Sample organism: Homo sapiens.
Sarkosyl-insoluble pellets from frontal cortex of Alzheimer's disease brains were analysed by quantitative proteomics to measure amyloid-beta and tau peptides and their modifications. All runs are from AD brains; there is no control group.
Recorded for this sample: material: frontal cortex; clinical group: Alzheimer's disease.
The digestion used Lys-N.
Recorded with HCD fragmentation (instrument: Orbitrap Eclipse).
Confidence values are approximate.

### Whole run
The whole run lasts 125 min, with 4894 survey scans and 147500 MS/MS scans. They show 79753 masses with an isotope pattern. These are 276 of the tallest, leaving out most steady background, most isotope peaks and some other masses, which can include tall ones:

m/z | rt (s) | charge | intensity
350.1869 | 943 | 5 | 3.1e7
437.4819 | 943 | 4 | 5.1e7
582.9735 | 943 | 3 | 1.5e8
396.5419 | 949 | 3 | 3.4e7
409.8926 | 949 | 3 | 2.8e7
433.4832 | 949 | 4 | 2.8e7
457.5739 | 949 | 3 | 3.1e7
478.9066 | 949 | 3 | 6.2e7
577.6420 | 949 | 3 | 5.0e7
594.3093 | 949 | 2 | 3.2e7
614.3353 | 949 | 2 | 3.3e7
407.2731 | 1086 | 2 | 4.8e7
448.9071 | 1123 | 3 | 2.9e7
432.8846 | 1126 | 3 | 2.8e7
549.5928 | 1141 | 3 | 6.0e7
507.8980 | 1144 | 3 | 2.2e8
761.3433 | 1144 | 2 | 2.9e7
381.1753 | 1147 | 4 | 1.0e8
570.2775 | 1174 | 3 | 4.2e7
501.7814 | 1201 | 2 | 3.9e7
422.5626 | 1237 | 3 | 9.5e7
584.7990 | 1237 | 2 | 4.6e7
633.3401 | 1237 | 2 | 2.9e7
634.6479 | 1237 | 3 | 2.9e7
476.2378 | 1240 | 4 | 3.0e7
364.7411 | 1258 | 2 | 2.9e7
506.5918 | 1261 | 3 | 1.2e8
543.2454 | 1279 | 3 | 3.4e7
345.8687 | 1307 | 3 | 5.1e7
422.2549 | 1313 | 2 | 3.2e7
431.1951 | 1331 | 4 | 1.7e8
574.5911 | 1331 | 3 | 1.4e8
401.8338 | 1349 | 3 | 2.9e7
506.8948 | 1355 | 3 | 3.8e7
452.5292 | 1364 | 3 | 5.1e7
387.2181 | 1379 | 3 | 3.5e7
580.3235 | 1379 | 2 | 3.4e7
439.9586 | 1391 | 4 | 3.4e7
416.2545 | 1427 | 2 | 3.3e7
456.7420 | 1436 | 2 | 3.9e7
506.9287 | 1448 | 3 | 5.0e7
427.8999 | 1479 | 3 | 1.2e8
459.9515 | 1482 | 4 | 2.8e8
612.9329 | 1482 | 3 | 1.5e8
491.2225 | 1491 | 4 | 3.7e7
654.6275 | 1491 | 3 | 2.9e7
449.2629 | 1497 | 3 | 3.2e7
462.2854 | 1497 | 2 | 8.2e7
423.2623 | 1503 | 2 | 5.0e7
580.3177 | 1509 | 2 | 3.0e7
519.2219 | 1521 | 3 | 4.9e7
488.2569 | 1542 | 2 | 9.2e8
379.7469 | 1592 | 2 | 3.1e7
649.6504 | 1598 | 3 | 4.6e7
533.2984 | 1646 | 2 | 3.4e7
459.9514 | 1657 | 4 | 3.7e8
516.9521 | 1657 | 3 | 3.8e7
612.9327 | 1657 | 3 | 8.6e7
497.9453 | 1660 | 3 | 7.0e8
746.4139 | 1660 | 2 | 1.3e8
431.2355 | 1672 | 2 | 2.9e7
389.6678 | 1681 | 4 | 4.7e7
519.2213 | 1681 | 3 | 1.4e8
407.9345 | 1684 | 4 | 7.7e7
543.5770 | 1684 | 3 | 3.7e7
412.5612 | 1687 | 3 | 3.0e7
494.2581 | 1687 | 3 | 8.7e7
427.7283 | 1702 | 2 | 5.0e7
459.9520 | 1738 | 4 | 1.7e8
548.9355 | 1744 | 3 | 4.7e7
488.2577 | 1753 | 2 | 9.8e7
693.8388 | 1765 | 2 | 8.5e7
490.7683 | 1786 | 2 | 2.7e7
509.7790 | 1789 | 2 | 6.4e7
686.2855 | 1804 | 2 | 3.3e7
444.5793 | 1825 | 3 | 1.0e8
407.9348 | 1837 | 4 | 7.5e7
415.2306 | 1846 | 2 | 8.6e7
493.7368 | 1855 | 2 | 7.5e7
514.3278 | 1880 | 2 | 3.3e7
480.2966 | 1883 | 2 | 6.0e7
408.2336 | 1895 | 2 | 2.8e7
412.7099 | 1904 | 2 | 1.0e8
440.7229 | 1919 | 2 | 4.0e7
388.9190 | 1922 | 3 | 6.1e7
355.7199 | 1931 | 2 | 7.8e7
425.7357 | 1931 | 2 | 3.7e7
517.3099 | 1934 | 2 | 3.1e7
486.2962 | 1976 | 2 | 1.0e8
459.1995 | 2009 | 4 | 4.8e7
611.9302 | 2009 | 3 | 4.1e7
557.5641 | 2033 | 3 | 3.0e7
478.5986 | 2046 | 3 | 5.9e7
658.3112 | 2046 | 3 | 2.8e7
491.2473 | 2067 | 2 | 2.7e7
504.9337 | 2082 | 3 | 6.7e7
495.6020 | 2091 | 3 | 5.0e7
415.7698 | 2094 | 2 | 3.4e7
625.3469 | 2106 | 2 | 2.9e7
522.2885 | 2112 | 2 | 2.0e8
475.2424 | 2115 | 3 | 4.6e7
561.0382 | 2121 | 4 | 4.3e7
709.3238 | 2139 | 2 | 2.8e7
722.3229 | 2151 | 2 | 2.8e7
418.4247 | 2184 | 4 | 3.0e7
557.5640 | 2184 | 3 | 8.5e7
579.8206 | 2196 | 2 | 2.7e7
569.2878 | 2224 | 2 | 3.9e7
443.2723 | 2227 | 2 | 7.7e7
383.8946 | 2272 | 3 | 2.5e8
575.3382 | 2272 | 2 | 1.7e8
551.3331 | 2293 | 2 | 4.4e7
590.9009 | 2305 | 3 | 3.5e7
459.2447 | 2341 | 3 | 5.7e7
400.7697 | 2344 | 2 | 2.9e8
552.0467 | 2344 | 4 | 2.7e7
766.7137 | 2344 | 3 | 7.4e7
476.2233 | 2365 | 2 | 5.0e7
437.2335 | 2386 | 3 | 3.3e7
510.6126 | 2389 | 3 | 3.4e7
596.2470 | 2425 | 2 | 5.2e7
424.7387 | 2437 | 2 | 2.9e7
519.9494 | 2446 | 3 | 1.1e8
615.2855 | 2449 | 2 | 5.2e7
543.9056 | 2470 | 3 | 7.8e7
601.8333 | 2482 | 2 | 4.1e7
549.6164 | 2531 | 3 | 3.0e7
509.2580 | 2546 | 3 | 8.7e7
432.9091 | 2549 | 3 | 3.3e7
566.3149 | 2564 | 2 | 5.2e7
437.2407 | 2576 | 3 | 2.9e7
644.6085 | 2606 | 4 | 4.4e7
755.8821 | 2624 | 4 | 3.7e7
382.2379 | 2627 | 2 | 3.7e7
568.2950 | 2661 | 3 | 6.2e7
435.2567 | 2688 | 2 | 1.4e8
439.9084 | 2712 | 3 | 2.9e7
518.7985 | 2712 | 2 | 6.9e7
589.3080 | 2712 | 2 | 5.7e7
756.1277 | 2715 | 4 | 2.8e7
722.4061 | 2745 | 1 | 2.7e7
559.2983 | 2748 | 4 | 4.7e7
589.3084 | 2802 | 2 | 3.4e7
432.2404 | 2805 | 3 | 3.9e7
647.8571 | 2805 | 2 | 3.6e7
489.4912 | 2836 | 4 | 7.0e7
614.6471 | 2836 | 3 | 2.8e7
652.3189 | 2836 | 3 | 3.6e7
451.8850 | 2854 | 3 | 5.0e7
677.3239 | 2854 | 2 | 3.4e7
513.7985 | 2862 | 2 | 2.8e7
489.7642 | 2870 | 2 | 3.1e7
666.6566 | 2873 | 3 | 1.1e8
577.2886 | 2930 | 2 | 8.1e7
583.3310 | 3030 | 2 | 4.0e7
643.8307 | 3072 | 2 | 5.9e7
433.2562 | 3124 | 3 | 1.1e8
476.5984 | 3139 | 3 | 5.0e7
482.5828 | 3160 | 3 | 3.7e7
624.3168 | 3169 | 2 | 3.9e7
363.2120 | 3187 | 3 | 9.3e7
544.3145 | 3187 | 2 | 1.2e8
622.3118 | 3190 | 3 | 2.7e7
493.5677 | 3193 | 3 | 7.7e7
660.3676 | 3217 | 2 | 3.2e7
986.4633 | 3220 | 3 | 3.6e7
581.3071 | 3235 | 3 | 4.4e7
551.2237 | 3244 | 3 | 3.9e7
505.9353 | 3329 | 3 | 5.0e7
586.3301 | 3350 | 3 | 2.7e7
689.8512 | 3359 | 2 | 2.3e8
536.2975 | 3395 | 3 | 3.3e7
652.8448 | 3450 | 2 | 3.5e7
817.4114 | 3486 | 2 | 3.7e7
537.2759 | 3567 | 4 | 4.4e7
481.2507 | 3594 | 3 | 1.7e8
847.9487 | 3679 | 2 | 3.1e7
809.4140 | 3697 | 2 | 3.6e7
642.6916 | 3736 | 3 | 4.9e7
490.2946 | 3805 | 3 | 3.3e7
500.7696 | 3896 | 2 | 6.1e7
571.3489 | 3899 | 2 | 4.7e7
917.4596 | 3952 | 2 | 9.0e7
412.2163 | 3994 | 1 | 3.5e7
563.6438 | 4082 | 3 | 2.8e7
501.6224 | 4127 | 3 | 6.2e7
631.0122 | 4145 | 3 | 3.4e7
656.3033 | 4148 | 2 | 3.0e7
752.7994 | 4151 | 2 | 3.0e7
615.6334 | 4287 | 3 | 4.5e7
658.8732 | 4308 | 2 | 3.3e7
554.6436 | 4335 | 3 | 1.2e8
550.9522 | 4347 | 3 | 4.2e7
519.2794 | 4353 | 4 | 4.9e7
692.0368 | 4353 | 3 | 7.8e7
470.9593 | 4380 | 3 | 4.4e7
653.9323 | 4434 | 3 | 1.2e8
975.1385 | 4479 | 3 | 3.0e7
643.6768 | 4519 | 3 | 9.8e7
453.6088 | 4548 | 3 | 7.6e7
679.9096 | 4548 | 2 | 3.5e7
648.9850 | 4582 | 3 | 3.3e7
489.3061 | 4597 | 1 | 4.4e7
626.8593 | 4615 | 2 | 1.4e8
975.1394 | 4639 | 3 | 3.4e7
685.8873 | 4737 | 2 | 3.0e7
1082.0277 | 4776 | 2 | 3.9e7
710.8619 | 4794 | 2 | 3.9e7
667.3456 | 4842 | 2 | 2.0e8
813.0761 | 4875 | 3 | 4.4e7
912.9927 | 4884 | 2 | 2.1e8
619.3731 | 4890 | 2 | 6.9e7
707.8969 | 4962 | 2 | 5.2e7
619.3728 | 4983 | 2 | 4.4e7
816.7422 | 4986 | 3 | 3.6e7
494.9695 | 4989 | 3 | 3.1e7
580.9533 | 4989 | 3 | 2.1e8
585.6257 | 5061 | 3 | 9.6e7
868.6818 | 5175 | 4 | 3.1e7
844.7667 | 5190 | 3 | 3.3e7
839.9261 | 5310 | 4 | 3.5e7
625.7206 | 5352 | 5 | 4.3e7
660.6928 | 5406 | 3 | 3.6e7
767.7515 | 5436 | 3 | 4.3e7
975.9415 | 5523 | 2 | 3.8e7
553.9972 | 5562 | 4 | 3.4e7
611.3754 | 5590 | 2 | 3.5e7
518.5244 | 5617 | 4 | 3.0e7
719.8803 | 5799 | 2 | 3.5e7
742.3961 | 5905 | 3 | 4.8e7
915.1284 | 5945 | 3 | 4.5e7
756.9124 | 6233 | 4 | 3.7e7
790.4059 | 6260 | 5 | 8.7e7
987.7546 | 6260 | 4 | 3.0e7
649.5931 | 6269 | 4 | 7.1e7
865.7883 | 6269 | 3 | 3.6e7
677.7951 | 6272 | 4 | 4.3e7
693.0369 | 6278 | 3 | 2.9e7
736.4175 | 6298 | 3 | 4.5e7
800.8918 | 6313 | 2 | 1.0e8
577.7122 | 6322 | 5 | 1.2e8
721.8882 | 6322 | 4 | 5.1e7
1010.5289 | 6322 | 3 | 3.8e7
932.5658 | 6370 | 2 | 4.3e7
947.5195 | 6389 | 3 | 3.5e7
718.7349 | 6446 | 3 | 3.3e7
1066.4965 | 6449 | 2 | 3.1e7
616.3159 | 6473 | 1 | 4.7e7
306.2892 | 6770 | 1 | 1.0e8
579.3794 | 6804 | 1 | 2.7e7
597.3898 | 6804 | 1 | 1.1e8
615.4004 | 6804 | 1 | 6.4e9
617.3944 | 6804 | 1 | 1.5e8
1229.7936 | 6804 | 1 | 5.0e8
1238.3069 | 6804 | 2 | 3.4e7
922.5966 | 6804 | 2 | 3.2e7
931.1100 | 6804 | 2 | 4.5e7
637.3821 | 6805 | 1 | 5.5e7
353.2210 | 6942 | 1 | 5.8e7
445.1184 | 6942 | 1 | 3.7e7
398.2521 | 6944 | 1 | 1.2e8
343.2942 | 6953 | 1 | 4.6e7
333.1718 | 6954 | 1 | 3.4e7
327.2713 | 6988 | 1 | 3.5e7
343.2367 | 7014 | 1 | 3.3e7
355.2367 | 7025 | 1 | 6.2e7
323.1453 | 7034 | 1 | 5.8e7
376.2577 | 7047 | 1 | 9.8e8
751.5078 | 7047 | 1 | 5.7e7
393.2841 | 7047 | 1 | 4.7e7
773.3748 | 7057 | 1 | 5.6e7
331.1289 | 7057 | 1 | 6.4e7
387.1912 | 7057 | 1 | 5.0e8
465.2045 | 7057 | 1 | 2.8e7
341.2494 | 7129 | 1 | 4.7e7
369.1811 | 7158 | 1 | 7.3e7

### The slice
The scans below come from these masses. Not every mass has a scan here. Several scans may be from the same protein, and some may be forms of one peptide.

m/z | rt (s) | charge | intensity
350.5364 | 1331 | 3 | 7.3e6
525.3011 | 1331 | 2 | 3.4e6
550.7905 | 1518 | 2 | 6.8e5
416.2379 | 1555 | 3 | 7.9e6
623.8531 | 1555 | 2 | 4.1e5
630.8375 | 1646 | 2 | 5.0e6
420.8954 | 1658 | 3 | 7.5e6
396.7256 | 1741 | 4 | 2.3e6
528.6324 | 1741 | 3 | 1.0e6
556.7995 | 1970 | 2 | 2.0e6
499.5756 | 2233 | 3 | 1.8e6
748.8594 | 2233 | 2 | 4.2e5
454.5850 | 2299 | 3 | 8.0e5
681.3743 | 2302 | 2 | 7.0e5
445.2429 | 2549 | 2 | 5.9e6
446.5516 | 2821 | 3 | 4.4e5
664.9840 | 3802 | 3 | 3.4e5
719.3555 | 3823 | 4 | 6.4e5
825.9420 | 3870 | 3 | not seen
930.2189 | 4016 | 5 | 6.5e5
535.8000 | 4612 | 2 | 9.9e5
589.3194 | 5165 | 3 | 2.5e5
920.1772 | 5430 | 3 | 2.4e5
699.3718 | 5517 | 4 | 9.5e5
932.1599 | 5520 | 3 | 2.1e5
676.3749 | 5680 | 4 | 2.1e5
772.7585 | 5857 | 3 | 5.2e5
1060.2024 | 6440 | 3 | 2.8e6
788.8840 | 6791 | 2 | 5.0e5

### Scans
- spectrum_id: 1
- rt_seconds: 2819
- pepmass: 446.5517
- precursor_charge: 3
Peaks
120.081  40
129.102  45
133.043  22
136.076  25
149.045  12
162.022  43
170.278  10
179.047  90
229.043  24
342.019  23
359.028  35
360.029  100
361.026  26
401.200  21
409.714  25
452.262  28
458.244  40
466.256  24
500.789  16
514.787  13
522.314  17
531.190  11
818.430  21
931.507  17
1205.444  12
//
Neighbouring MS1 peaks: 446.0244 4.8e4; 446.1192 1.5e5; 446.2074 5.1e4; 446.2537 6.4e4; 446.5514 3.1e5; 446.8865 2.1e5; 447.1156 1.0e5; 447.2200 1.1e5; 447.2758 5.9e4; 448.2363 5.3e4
Proposed sequence: KSARNFNLPMC[Carbamidomethyl] (90%)
From: Succinyl-CoA:3-ketoacid coenzyme A transferase 1, mitochondrial (OXCT1, P55809)
Explained peaks: immonium F at 120.081, immonium C(cam) at 133.043, y1 at 179.047, b7-NH3(2+) at 401.200, b7(2+) at 409.714, b8(2+) at 466.256, b9(2+) at 514.787, b7 at 818.430, b8 at 931.507

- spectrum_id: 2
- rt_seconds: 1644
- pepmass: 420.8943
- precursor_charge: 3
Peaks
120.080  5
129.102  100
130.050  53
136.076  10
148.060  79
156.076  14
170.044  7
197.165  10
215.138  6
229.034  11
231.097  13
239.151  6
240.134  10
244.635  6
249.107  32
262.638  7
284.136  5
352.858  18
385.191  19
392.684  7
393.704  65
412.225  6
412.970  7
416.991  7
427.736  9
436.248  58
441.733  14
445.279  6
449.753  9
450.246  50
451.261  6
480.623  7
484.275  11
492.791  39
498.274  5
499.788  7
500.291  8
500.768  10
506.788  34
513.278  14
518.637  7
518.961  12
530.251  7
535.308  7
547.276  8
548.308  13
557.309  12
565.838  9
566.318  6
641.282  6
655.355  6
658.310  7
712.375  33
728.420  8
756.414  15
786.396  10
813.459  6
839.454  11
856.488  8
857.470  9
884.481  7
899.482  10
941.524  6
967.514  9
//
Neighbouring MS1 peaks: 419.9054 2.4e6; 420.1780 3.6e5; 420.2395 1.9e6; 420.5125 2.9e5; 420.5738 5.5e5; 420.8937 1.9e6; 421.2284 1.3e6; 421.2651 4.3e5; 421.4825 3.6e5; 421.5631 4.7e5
Proposed sequence: KQC[Carbamidomethyl]VNRIITE (90%)
From: Succinyl-CoA:3-ketoacid coenzyme A transferase 1, mitochondrial (OXCT1, P55809)
Explained peaks: b2-H2O(2+) at 120.080, y1-H2O at 130.050, y1 at 148.060, int. IT at 215.138, y2-H2O at 231.097, b2-H2O at 239.151, b2-NH3 at 240.134, y2 at 249.107, b6-NH3(2+) at 385.191, b6(2+) at 393.704, b7-NH3(2+) at 441.733, b7(2+) at 450.246, b8-NH3(2+) at 498.274, b8(2+) at 506.788, int. C[Carbamidomethyl]VNR at 530.251, b9-H2O(2+) at 548.308, b9(2+) at 557.309, b6 at 786.396, b7 at 899.482

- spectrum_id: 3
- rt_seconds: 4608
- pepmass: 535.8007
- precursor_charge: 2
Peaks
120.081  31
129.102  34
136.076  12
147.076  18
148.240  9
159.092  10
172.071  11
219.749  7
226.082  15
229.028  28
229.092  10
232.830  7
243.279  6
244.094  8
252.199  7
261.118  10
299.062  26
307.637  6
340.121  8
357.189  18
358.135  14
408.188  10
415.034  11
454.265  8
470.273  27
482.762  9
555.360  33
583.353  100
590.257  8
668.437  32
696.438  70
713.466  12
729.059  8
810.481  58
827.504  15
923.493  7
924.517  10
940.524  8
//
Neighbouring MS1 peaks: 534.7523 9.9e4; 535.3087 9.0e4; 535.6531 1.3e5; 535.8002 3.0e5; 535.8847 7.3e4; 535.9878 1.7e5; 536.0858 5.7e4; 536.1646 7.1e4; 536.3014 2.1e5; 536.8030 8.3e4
Proposed sequence: [Acetyl]-ASRLLLNNGA (99%)
From: Aldo-keto reductase family 1 member B1 (AKR1B1, P15121)
Explained peaks: y2 at 147.076, int. NG at 172.071, int. NN at 229.092, y3-NH3 at 244.094, y3 at 261.118, b3 at 357.189, y4-NH3 at 358.135, b4 at 470.273, b9-NH3(2+) at 482.762, a5 at 555.360, b5 at 583.353, b6 at 696.438, b7 at 810.481, b8 at 924.517, y9-NH3 at 940.524

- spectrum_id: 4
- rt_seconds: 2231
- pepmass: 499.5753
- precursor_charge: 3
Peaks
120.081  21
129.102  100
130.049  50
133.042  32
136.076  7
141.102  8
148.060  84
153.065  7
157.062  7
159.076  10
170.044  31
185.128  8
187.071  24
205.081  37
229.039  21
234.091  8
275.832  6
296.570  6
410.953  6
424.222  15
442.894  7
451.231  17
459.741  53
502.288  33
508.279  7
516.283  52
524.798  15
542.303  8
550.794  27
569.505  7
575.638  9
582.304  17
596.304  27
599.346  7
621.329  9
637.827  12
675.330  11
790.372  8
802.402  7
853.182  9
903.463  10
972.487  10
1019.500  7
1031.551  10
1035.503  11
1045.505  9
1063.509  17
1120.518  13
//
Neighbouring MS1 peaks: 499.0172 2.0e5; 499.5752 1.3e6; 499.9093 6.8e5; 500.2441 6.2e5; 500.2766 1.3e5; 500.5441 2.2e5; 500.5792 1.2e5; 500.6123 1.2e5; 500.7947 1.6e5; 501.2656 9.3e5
Proposed sequence: KTAENFRALC[Carbamidomethyl]TGE (99%)
From: Peptidyl-prolyl cis-trans isomerase F, mitochondrial (PPIF, P30405) (or a close relative)
Explained peaks: immonium F at 120.081, y1-H2O at 130.049, immonium C(cam) at 133.042, y1 at 148.060, int. TG at 159.076, int. AL at 185.128, y2-H2O at 187.071, y2 at 205.081, b7(2+) at 424.222, b8-NH3(2+) at 451.231, b8(2+) at 459.741, b9(2+) at 516.283, b10(2+) at 596.304, b12(2+) at 675.330, b9 at 1031.551

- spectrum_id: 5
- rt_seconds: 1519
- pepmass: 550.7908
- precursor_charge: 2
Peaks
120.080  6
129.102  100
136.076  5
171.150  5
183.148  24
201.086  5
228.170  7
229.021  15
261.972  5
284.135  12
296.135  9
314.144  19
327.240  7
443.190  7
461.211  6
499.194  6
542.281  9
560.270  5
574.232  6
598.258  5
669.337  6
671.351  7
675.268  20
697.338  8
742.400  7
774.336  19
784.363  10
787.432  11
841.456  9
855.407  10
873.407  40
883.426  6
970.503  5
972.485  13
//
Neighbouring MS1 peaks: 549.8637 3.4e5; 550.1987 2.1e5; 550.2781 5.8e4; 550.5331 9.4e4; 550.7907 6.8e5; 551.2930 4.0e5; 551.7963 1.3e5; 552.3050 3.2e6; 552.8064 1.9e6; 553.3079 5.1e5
Proposed sequence: KVVVTMEHSA (99%)
From: Succinyl-CoA:3-ketoacid coenzyme A transferase 1, mitochondrial (OXCT1, P55809)
Explained peaks: b2 at 228.170, y3-H2O at 296.135, y3 at 314.144, b3 at 327.240, y4 at 443.190, int. TMEH at 499.194, precursor-NH3(2+) at 542.281, y5 at 574.232, y6 at 675.268, y7 at 774.336, b7 at 787.432, y8-H2O at 855.407, y8 at 873.407, y9 at 972.485

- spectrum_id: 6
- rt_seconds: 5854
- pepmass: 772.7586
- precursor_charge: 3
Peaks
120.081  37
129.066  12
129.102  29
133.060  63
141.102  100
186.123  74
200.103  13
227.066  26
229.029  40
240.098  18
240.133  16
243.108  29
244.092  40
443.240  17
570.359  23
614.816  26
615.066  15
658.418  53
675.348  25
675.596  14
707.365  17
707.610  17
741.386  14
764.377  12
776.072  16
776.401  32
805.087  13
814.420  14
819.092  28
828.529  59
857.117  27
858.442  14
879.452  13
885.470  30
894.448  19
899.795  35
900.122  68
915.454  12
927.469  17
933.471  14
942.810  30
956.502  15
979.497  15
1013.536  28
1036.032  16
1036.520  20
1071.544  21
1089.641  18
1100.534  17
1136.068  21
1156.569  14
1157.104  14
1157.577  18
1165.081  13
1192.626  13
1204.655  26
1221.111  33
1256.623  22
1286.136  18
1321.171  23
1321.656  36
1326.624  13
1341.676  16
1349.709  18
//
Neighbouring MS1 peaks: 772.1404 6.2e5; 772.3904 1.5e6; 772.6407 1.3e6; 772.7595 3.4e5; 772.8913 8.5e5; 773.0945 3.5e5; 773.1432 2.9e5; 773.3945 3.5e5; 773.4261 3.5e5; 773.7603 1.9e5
Proposed sequence: KGLTAVSNNAGVDNFGLGLLLRS (99%)
From: Succinyl-CoA:3-ketoacid coenzyme A transferase 1, mitochondrial (OXCT1, P55809)
Explained peaks: immonium F at 120.081, b3-H2O(2+) at 141.102, b2 at 186.123, int. NAG at 243.108, b9(2+) at 443.240, b6 at 570.359, y6 at 658.418, b16-H2O(2+) at 764.377, y8 at 828.529, b18(2+) at 858.442, b9 at 885.470, b10 at 956.502, b11 at 1013.536, y10 at 1089.641, y11 at 1204.655, b14 at 1341.676

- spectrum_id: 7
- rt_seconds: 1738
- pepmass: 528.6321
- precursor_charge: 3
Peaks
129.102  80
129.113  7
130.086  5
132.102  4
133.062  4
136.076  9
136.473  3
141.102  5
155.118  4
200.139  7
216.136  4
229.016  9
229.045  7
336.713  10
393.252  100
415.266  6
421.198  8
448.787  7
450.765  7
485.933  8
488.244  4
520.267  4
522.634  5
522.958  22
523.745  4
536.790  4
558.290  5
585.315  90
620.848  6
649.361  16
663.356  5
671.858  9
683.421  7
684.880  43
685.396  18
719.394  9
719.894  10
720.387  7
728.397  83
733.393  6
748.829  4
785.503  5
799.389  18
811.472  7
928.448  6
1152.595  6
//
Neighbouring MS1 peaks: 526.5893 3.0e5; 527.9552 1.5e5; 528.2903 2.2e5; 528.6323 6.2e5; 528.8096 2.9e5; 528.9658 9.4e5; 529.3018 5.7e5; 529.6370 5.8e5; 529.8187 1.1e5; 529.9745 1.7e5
Proposed sequence: KSAKPGDDVRERII (99%)
From: Succinyl-CoA:3-ketoacid coenzyme A transferase 1, mitochondrial (OXCT1, P55809)
Explained peaks: immonium R at 129.113, y1 at 132.102, int. AK at 200.139, b2 at 216.136, y6(2+) at 393.252, b4 at 415.266, y7(2+) at 450.765, y13(3+) at 485.933, precursor-H2O(3+) at 522.634, precursor-NH3(3+) at 522.958, y9(2+) at 536.790, y10(2+) at 585.315, y11(2+) at 649.361, y12(2+) at 684.880, y13-H2O(2+) at 719.394, y13-NH3(2+) at 719.894, y13(2+) at 728.397, y6 at 785.503, b8 at 799.389, y10-NH3 at 1152.595

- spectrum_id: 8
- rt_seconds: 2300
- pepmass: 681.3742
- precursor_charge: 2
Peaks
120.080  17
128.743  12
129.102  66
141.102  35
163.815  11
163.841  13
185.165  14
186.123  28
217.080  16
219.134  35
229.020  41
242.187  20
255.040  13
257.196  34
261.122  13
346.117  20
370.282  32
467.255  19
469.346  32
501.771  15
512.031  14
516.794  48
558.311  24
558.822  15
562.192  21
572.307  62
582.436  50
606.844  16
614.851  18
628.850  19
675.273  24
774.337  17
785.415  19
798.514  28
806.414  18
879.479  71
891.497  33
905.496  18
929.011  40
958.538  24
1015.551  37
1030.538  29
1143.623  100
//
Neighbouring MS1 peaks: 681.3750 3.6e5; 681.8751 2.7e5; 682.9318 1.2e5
Proposed sequence: KKIVITDC[Carbamidomethyl]GQLS (99%)
From: Peptidyl-prolyl cis-trans isomerase F, mitochondrial (PPIF, P30405)
Explained peaks: y2 at 219.134, b2 at 257.196, int. C[Carbamidomethyl]GQ at 346.117, b3 at 370.282, b4 at 469.346, b10(2+) at 572.307, b5 at 582.436, b11(2+) at 628.850, b7 at 798.514, b8 at 958.538, b9 at 1015.551, b10 at 1143.623

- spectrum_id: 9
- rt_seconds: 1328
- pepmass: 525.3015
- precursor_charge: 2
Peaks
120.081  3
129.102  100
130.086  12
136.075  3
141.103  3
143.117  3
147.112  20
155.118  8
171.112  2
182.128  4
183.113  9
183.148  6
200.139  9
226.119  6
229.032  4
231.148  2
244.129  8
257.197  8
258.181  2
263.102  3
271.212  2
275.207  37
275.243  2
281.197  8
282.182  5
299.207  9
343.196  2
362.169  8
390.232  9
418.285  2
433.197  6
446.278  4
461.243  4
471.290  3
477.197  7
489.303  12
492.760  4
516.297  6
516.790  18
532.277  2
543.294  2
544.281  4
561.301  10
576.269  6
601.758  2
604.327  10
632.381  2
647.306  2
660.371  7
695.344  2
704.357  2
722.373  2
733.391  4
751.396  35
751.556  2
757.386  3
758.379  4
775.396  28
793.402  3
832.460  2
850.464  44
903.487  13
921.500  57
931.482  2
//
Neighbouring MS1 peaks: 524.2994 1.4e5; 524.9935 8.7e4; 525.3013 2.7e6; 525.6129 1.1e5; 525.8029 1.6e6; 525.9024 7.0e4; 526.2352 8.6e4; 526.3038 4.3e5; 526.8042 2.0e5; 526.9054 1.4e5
Proposed sequence: KAVFDVDKK (99%)
From: Succinyl-CoA:3-ketoacid coenzyme A transferase 1, mitochondrial (OXCT1, P55809)
Explained peaks: immonium F at 120.081, y1-H2O at 129.102, y1-NH3 at 130.086, int. AV-CO at 143.117, y1 at 147.112, int. AV at 171.112, b2-H2O at 182.128, b2-NH3 at 183.113, b2 at 200.139, int. DK at 244.129, y2-H2O at 257.197, y2-NH3 at 258.181, int. FD at 263.102, a3 at 271.212, y2 at 275.207, b3-H2O at 281.197, b3-NH3 at 282.182, b3 at 299.207, int. VDK at 343.196, int. VFD at 362.169, y3 at 390.232, b4 at 446.278, y4-H2O at 471.290, int. FDVD at 477.197, y4 at 489.303, precursor-H2O(2+) at 516.297, precursor-NH3(2+) at 516.790, b5-H2O at 543.294, b5 at 561.301, y5 at 604.327, b6 at 660.371, y6-H2O at 733.391, y6 at 751.396, b7-H2O at 757.386, b7 at 775.396, y7-H2O at 832.460, y7 at 850.464, b8 at 903.487, y8 at 921.500

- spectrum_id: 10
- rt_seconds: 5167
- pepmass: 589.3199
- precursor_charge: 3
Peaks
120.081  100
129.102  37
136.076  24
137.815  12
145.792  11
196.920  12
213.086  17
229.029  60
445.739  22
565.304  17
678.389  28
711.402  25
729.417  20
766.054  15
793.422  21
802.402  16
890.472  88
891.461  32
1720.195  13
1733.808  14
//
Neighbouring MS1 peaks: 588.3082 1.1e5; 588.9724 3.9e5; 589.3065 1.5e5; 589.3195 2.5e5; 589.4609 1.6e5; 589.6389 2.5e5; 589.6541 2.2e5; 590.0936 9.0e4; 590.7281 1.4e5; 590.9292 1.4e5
Proposed sequence: KELSAVTFPDIIRNY (90%)
From: Signal transducer and activator of transcription 1-alpha/beta (STAT1, P42224)
Explained peaks: immonium F at 120.081, immonium Y at 136.076, int. PD at 213.086, y7(2+) at 445.739, y4 at 565.304, y5 at 678.389, b7-H2O at 711.402, b7 at 729.417, y6 at 793.422, y7 at 890.472

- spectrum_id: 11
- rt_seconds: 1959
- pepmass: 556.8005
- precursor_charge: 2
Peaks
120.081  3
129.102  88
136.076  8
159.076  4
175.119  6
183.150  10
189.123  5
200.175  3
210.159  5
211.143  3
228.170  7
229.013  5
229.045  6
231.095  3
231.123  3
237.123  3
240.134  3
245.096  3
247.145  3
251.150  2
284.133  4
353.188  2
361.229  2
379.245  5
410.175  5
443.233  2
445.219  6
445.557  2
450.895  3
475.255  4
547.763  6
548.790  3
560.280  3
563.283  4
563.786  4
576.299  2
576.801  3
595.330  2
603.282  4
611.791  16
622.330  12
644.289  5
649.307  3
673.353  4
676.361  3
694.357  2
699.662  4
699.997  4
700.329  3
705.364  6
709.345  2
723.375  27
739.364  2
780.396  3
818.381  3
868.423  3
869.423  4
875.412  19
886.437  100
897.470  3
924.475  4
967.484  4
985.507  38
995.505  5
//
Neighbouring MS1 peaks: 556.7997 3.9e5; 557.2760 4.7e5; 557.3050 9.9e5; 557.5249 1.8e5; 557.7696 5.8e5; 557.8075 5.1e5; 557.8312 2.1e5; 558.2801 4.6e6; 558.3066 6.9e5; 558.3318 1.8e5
Proposed sequence: KSPPGQVTEAV (90%)
From: Aldo-keto reductase family 1 member B1 (AKR1B1, P15121)
Explained peaks: y2 at 189.123, b6 at 595.330, y9 at 897.470, b9 at 924.475, y10-NH3 at 967.484, b10 at 995.505

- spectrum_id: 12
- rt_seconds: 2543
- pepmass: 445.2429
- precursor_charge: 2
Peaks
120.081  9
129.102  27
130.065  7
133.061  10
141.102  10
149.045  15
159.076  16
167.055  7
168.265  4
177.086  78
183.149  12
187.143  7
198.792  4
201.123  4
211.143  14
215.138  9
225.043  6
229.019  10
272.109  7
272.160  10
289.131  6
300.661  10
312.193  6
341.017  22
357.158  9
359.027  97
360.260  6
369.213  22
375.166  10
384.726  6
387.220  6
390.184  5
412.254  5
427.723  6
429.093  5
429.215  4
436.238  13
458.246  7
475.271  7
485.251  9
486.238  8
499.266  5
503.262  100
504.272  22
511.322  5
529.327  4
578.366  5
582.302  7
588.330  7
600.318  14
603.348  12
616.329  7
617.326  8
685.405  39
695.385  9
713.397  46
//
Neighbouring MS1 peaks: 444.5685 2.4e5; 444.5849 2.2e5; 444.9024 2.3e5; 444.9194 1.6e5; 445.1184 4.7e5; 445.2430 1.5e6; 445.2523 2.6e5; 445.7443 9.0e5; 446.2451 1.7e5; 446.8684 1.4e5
Proposed sequence: KC[Carbamidomethyl]TLPLTG (99%)
From: Succinyl-CoA:3-ketoacid coenzyme A transferase 1, mitochondrial (OXCT1, P55809)
Explained peaks: y2-H2O at 159.076, y2 at 177.086, int. LP-CO at 183.149, int. TL-CO at 187.143, int. LP at 211.143, int. TL at 215.138, b2-NH3 at 272.109, y3-H2O at 272.160, b2 at 289.131, b5(2+) at 300.661, int. TLP at 312.193, int. C[Carbamidomethyl]TL-H2O at 357.158, y4-H2O at 369.213, int. C[Carbamidomethyl]TL at 375.166, y4 at 387.220, b3 at 390.184, precursor-H2O(2+) at 436.238, a4 at 475.271, b4-H2O at 485.251, b4-NH3 at 486.238, b4 at 503.262, b5-H2O at 582.302, b5 at 600.318, a6 at 685.405, b6-H2O at 695.385, b6 at 713.397

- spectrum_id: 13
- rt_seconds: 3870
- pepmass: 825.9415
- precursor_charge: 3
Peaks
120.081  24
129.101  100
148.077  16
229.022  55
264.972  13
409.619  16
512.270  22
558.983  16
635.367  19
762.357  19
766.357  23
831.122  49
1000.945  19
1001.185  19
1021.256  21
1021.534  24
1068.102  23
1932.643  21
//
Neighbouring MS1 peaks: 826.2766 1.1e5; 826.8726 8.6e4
Proposed sequence: not identified

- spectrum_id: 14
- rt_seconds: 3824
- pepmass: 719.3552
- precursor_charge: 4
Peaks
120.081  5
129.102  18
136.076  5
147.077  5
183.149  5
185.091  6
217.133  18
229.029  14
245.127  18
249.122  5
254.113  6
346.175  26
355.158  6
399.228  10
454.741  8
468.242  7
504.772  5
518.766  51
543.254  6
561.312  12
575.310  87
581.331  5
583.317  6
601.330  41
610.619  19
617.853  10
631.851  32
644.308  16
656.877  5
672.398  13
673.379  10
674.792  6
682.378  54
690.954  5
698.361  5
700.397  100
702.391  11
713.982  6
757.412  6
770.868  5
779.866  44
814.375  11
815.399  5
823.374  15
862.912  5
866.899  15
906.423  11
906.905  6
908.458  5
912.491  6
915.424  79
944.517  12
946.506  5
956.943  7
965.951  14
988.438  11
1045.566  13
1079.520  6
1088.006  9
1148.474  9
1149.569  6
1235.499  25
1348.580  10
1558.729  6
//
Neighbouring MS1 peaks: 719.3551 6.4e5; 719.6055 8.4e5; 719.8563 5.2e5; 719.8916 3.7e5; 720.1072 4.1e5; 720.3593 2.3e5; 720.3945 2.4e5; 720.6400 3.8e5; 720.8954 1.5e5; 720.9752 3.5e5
Proposed sequence: KGVSASAVPFTPSSPLLSC[Carbamidomethyl]SQEGSRHTS (90%)
From: ARF GTPase-activating protein GIT1 (GIT1, Q9Y2X7)
Explained peaks: immonium F at 120.081, int. PS at 185.091, int. PF-CO at 217.133, int. PF at 245.127, int. FT at 249.122, int. PFT at 346.175, b9(2+) at 399.228, b7-H2O at 583.317, b7 at 601.330, y17(3+) at 610.619, y6 at 644.308, a8 at 672.398, y12(2+) at 674.792, b8-H2O at 682.378, b15-H2O(2+) at 698.361, b8 at 700.397, y14-H2O(2+) at 770.868, y14(2+) at 779.866, y15-H2O(2+) at 814.375, y15(2+) at 823.374, y16(2+) at 866.899, y17-H2O(2+) at 906.423, y17-NH3(2+) at 906.905, y17(2+) at 915.424, b10 at 944.517, y18-H2O(2+) at 956.943, y18(2+) at 965.951, y9 at 988.438, b11 at 1045.566, y20(2+) at 1088.006, y10 at 1148.474, y11 at 1235.499, y12 at 1348.580, y14 at 1558.729

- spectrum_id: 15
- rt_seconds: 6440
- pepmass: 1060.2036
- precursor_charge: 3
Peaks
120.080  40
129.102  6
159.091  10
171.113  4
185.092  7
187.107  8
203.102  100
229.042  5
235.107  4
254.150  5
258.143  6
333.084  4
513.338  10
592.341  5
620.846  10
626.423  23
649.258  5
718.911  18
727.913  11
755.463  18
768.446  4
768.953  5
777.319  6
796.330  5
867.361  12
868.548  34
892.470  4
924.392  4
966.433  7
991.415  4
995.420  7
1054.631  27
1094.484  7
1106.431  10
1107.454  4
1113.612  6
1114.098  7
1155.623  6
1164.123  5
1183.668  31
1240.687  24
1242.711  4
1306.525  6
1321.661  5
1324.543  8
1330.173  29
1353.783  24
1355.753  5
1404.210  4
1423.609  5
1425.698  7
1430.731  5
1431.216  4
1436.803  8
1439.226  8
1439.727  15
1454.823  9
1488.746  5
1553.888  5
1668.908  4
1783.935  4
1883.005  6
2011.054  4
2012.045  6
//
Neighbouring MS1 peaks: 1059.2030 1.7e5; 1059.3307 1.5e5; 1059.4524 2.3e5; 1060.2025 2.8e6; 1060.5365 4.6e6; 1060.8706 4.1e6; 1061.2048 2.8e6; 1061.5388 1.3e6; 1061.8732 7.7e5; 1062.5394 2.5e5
Proposed sequence: KGLTLIELWEGLTVDDVQKSTGC[Carbamidomethyl]DFAVSP (99%)
From: Succinyl-CoA:3-ketoacid coenzyme A transferase 1, mitochondrial (OXCT1, P55809)
Explained peaks: immonium F at 120.080, immonium W at 159.091, int. GL at 171.113, y2-H2O at 185.092, int. VS at 187.107, y2 at 203.102, int. AVS at 258.143, int. GC[Carbamidomethyl]D at 333.084, b5 at 513.338, b10(2+) at 592.341, b11(2+) at 620.846, b6 at 626.423, b13-H2O(2+) at 718.911, b13(2+) at 727.913, b7 at 755.463, b14-H2O(2+) at 768.446, b14-H2O(2+) isotope at 768.953, y7-H2O at 777.319, b8 at 868.548, b16(2+) at 892.470, b9 at 1054.631, b20(2+) at 1113.612, b21-NH3(2+) at 1155.623, b21(2+) at 1164.123, b10 at 1183.668, b11 at 1240.687, b24-NH3(2+) at 1321.661, b24(2+) at 1330.173, b12 at 1353.783, b13-H2O at 1436.803, b26(2+) at 1439.226, b26(2+) isotope at 1439.727, b13 at 1454.823, b27(2+) at 1488.746, b14 at 1553.888, b15 at 1668.908, b16 at 1783.935, b17 at 1883.005, b18 at 2011.054, b18 isotope at 2012.045

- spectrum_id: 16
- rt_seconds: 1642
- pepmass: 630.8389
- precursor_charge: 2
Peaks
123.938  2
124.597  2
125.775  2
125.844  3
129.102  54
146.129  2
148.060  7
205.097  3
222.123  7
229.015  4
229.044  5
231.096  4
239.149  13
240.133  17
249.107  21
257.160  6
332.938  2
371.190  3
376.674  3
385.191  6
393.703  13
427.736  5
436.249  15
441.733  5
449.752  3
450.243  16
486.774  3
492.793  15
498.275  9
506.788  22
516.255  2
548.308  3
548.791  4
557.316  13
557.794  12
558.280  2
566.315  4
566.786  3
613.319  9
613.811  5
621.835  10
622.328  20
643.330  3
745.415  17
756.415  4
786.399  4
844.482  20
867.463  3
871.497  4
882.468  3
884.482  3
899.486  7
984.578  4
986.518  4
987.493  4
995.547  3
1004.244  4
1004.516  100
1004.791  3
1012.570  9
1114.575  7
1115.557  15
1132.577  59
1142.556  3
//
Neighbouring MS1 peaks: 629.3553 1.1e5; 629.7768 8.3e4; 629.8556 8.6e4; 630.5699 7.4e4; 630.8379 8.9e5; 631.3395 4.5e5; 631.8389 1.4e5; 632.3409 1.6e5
Same neutral mass as scan 2, in a different charge state and at about the same time. Shared peaks include scan 2's b6, b6(2+), b7, b7(2+), b8(2+), b9(2+), y1 and y2.
Proposed sequence: KQC[Carbamidomethyl]VNRIITE (99%)
From: Succinyl-CoA:3-ketoacid coenzyme A transferase 1, mitochondrial (OXCT1, P55809)
Explained peaks: y1 at 148.060, y2-H2O at 231.096, b2-H2O at 239.149, b2-NH3 at 240.133, y2 at 249.107, b2 at 257.160, b6-NH3(2+) at 385.191, b6(2+) at 393.703, b7-NH3(2+) at 441.733, b7(2+) at 450.243, b8-NH3(2+) at 498.275, b8(2+) at 506.788, b4 at 516.255, b9-H2O(2+) at 548.308, b9-NH3(2+) at 548.791, b9(2+) at 557.316, y9-H2O(2+) at 557.794, y9-NH3(2+) at 558.280, y9(2+) at 566.786, precursor-H2O(2+) at 621.835, precursor-NH3(2+) at 622.328, y6 at 745.415, b6 at 786.399, y7 at 844.482, b7-NH3 at 882.468, b7 at 899.486, a8 at 984.578, y8-H2O at 986.518, y8-NH3 at 987.493, b8-NH3 at 995.547, y8 at 1004.516, b8 at 1012.570, y9-H2O at 1114.575, y9-NH3 at 1115.557, y9 at 1132.577

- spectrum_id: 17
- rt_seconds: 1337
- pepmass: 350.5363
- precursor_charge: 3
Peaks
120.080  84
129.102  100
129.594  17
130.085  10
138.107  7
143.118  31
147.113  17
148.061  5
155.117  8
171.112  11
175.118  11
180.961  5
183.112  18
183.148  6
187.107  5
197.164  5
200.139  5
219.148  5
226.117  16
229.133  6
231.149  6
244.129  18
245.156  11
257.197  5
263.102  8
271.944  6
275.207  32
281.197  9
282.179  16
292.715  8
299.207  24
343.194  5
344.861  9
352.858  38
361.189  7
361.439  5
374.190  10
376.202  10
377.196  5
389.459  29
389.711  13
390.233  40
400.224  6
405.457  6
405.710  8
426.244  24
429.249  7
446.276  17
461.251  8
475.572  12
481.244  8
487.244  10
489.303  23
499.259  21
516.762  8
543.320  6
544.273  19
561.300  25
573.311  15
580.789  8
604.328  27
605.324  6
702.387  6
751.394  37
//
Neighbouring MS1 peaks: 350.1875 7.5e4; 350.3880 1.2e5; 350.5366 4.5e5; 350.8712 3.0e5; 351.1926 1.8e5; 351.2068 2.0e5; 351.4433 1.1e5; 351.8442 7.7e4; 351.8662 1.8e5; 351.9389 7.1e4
The same neutral mass as scan 9, in a different charge state and at about the same time. Shared peaks include that scan's b4, b5, y1, y2, y3, y4, y5 and y6.
Proposed sequence: KAVFDVDKK (99%)
From: Succinyl-CoA:3-ketoacid coenzyme A transferase 1, mitochondrial (OXCT1, P55809)
Explained peaks: immonium F at 120.080, y1-H2O at 129.102, y2-NH3(2+) at 129.594, y1-NH3 at 130.085, y2(2+) at 138.107, int. AV-CO at 143.118, y1 at 147.113, int. AV at 171.112, b2-NH3 at 183.112, y3-NH3(2+) at 187.107, b2 at 200.139, int. DK at 244.129, y4(2+) at 245.156, y2-H2O at 257.197, int. FD at 263.102, y2 at 275.207, b3-H2O at 281.197, b3-NH3 at 282.179, b3 at 299.207, int. VDK at 343.194, precursor-NH3(3+) at 344.861, y6(2+) at 376.202, y3 at 390.233, b4-NH3 at 429.249, b4 at 446.276, y8(2+) at 461.251, y4 at 489.303, b5-NH3 at 544.273, b5 at 561.300, y5 at 604.328, y6 at 751.394

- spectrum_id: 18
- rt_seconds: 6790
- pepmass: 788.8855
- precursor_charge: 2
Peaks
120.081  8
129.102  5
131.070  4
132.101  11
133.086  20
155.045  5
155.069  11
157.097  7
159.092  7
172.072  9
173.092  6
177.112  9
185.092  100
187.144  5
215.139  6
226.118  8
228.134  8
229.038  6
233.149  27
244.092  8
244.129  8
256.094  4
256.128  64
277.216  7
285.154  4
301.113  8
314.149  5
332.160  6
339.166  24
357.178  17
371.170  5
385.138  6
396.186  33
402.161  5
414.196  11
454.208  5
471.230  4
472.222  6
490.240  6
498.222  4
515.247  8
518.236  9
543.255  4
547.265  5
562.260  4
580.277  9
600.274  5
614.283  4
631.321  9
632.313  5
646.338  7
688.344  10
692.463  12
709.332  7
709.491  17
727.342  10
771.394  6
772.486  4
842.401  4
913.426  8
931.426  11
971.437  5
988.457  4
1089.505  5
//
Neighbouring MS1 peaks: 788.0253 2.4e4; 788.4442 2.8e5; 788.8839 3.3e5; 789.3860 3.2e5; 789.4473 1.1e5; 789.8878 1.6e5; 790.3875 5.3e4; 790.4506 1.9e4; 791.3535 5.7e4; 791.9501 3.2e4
Proposed sequence: [Acetyl]-AAATGPSFWLGNETL (99%)
From: Xaa-Pro dipeptidase (PEPD, P12955)
Explained peaks: immonium F at 120.081, y1 at 132.101, a2 at 157.097, immonium W at 159.092, int. GN at 172.072, int. AT at 173.092, b2 at 185.092, y2-H2O at 215.139, int. AAT-H2O at 226.118, a3 at 228.134, y2 at 233.149, int. NE at 244.092, int. AAT at 244.129, b3 at 256.128, int. LGN at 285.154, int. GNE at 301.113, int. PSF-H2O at 314.149, int. PSF at 332.160, b4-H2O at 339.166, b4 at 357.178, b5-H2O at 396.186, int. GNET at 402.161, b5 at 414.196, int. WLGN at 471.230, y5-H2O at 515.247, int. PSFW at 518.236, int. PSFWL at 631.321, y6 at 646.338, int. PSFWLG at 688.344, b8-H2O at 727.342, b9 at 931.426

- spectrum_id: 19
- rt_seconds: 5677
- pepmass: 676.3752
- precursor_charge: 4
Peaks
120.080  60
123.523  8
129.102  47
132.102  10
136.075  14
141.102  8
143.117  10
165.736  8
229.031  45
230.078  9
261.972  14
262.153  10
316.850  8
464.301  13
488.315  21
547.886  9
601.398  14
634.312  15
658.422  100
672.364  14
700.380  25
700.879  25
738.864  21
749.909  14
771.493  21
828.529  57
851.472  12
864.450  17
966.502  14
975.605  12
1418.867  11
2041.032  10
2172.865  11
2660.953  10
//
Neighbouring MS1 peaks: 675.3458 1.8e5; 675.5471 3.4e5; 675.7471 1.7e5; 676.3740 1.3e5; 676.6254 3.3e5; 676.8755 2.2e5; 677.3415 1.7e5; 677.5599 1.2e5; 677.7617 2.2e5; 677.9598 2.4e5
Proposed sequence: KTGVKGLTAVSNN[Deamidated]AGVDNFGLGLLLRS (40%); or KTGVKGLTAVSN[Deamidated]NAGVDNFGLGLLLRS (40%)
Too few site-determining ions to place the modification firmly.
From: Succinyl-CoA:3-ketoacid coenzyme A transferase 1, mitochondrial (OXCT1, P55809), if the peptide is right
Explained peaks (best match): immonium F at 120.080, int. NN[Deamidated] at 230.078, y2 at 262.153, y4 at 488.315, y5 at 601.398, y6 at 658.422, y13-NH3(2+) at 672.364, b15(2+) at 700.380, b15(2+) isotope at 700.879, b16(2+) at 749.909, y8 at 828.529, b18(2+) at 864.450, b20(2+) at 966.502, y9 at 975.605

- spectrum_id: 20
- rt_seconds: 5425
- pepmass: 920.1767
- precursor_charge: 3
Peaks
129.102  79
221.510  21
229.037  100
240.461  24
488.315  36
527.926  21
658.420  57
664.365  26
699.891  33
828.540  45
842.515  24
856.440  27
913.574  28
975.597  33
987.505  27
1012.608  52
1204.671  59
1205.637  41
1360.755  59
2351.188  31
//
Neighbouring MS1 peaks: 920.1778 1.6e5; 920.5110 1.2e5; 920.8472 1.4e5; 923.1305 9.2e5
Proposed sequence: KTGVK[Carbamidomethyl]GLTAVSNNAGVDNFGLGLLLRS (25%); or [Carbamidomethyl]-KTGVKGLTAVSNNAGVDNFGLGLLLRS (10%)
Too few site-determining ions to place the modification firmly.
From: Succinyl-CoA:3-ketoacid coenzyme A transferase 1, mitochondrial (OXCT1, P55809), if the peptide is right
Explained peaks (best match): y4 at 488.315, y6 at 658.420, b13(2+) at 664.365, b14(2+) at 699.891, y8 at 828.540, b8 at 842.515, y9 at 975.597, b10 at 1012.608, y11 at 1204.671, y13 at 1360.755

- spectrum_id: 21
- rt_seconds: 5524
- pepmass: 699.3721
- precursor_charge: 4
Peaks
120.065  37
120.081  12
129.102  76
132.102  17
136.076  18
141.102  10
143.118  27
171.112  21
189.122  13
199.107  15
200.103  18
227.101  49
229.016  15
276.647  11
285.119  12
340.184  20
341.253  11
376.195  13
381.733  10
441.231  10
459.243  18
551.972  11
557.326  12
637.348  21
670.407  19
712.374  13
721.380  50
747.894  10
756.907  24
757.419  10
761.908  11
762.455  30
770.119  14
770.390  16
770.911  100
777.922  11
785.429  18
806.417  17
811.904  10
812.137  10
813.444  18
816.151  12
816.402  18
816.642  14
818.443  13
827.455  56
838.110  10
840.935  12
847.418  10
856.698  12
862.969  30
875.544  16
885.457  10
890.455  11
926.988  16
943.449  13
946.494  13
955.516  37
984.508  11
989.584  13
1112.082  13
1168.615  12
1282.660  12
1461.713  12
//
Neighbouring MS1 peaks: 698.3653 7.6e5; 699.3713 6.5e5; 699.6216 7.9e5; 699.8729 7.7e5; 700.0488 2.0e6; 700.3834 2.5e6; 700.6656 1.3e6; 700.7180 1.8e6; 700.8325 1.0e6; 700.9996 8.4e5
Proposed sequence: KHAVVNLINYQDDAELATRAIPELT (90%)
From: Catenin beta-1 (CTNNB1, P35222)
Explained peaks: y1 at 120.065, immonium Y at 136.076, b7(2+) at 381.733, y4-H2O at 441.231, y4 at 459.243, b7 at 762.455, b8 at 875.544, b9 at 989.584, b20(2+) at 1112.082, b21(2+) at 1168.615

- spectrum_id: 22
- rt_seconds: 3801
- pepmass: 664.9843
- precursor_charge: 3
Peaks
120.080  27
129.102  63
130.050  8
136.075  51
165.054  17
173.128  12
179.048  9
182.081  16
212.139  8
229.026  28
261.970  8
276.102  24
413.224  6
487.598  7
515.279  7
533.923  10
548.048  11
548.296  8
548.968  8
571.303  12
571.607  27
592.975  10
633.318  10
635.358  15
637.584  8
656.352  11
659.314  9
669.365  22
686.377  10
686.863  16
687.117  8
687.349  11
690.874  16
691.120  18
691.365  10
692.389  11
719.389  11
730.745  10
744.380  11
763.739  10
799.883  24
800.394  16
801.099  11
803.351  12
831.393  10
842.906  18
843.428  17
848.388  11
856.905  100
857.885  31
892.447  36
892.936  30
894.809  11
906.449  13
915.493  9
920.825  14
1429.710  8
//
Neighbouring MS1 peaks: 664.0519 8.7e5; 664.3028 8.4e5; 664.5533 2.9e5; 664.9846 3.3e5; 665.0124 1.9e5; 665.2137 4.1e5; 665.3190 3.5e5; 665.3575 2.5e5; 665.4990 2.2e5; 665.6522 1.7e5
Proposed sequence: [Acetyl]-SLSRSEEMHRLTENVY (90%)
From: BAR/IMD domain-containing adapter protein 2 (BAIAP2, Q9UQB8)
Explained peaks: b1 at 130.050, immonium Y at 136.075, y1 at 182.081, precursor-NH3(3+) at 659.314, b13(2+) at 799.883, b7 at 831.393, b14-NH3(2+) at 848.388, b14(2+) at 856.905

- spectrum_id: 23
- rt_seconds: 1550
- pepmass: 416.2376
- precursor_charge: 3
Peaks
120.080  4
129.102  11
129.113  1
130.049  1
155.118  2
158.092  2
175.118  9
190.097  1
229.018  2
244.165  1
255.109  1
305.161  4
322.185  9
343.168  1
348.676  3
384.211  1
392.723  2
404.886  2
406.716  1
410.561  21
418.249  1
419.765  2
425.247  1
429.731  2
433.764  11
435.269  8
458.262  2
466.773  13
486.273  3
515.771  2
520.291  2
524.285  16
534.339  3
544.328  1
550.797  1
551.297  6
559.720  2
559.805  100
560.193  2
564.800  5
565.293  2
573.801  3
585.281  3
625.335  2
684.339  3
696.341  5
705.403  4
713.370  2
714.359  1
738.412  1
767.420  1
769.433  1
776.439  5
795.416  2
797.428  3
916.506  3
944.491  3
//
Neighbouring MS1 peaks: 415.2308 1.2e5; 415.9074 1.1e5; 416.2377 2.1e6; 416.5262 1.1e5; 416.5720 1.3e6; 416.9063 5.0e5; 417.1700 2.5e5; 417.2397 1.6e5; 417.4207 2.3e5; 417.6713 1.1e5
Proposed sequence: KADRAGNVIFR (99%)
From: Succinyl-CoA:3-ketoacid coenzyme A transferase 1, mitochondrial (OXCT1, P55809)
Explained peaks: immonium F at 120.080, immonium R at 129.113, y1-NH3 at 158.092, y1 at 175.118, y2-NH3 at 305.161, y2 at 322.185, b7-NH3(2+) at 348.676, b8(2+) at 406.716, precursor-NH3(3+) at 410.561, y3 at 435.269, y8-NH3(2+) at 458.262, y8(2+) at 466.773, y9-NH3(2+) at 515.771, y9(2+) at 524.285, y4 at 534.339, y10-H2O(2+) at 550.797, y10-NH3(2+) at 551.297, y10(2+) at 559.805, b7-NH3 at 696.341, y6 at 705.403, b7 at 713.370, y7 at 776.439, b8-NH3 at 795.416

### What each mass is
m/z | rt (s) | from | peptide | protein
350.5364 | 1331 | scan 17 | KAVFDVDKK | OXCT1
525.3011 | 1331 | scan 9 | KAVFDVDKK | OXCT1
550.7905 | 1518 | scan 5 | KVVVTMEHSA | OXCT1
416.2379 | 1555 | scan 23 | KADRAGNVIFR | OXCT1
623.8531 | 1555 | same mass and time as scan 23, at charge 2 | KADRAGNVIFR | OXCT1
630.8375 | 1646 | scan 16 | KQC[Carbamidomethyl]VNRIITE | OXCT1
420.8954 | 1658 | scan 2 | KQC[Carbamidomethyl]VNRIITE | OXCT1
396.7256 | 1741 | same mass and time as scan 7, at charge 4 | KSAKPGDDVRERII | OXCT1
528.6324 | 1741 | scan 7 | KSAKPGDDVRERII | OXCT1
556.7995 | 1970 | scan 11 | KSPPGQVTEAV | AKR1B1
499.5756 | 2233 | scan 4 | KTAENFRALC[Carbamidomethyl]TGE | PPIF (or a close relative)
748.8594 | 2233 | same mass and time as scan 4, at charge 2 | KTAENFRALC[Carbamidomethyl]TGE | PPIF (or a close relative)
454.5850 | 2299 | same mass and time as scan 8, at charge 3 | KKIVITDC[Carbamidomethyl]GQLS | PPIF
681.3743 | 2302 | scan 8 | KKIVITDC[Carbamidomethyl]GQLS | PPIF
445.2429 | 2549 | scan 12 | KC[Carbamidomethyl]TLPLTG | OXCT1
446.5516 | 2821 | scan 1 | KSARNFNLPMC[Carbamidomethyl] | OXCT1
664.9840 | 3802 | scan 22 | [Acetyl]-SLSRSEEMHRLTENVY | BAIAP2
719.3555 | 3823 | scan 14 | KGVSASAVPFTPSSPLLSC[Carbamidomethyl]SQEGSRHTS | GIT1
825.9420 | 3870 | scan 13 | unlabelled | -
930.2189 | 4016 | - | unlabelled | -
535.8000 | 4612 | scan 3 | [Acetyl]-ASRLLLNNGA | AKR1B1
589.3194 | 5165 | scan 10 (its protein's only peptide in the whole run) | KELSAVTFPDIIRNY | STAT1 (rests on one peptide)
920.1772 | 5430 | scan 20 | KTGVK[Carbamidomethyl]GLTAVSNNAGVDNFGLGLLLRS (only a guess) | OXCT1, if the peptide is right
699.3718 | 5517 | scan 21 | KHAVVNLINYQDDAELATRAIPELT | CTNNB1
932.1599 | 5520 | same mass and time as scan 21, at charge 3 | KHAVVNLINYQDDAELATRAIPELT | CTNNB1
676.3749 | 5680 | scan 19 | KTGVKGLTAVSNN[Deamidated]AGVDNFGLGLLLRS (only a guess) | OXCT1, if the peptide is right
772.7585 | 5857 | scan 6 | KGLTAVSNNAGVDNFGLGLLLRS | OXCT1
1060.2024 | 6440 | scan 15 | KGLTLIELWEGLTVDDVQKSTGC[Carbamidomethyl]DFAVSP | OXCT1
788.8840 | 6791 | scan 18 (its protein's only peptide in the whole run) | [Acetyl]-AAATGPSFWLGNETL | PEPD (rests on one peptide)

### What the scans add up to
- Scans 1, 2, 5, 6, 7, 9, 12, 15, 16, 17 and 23: 9 peptides of Succinyl-CoA:3-ketoacid coenzyme A transferase 1, mitochondrial (OXCT1, P55809). These scans cover residues 83-105, 214-235, 293-306, 436-445 and 455-510 of its 520 residues. Scans 19 and 20 may belong here too.
- Scans 3 and 11: 2 peptides of Aldo-keto reductase family 1 member B1 (AKR1B1, P15121). These scans cover residues 2-11 and 22-32 of its 316 residues.
- Scans 4 and 8: 2 peptides of Peptidyl-prolyl cis-trans isomerase F, mitochondrial (PPIF, P30405). These scans cover residues 73-85 and 196-207 of its 207 residues. 1 of the peptides could also come from a close relative.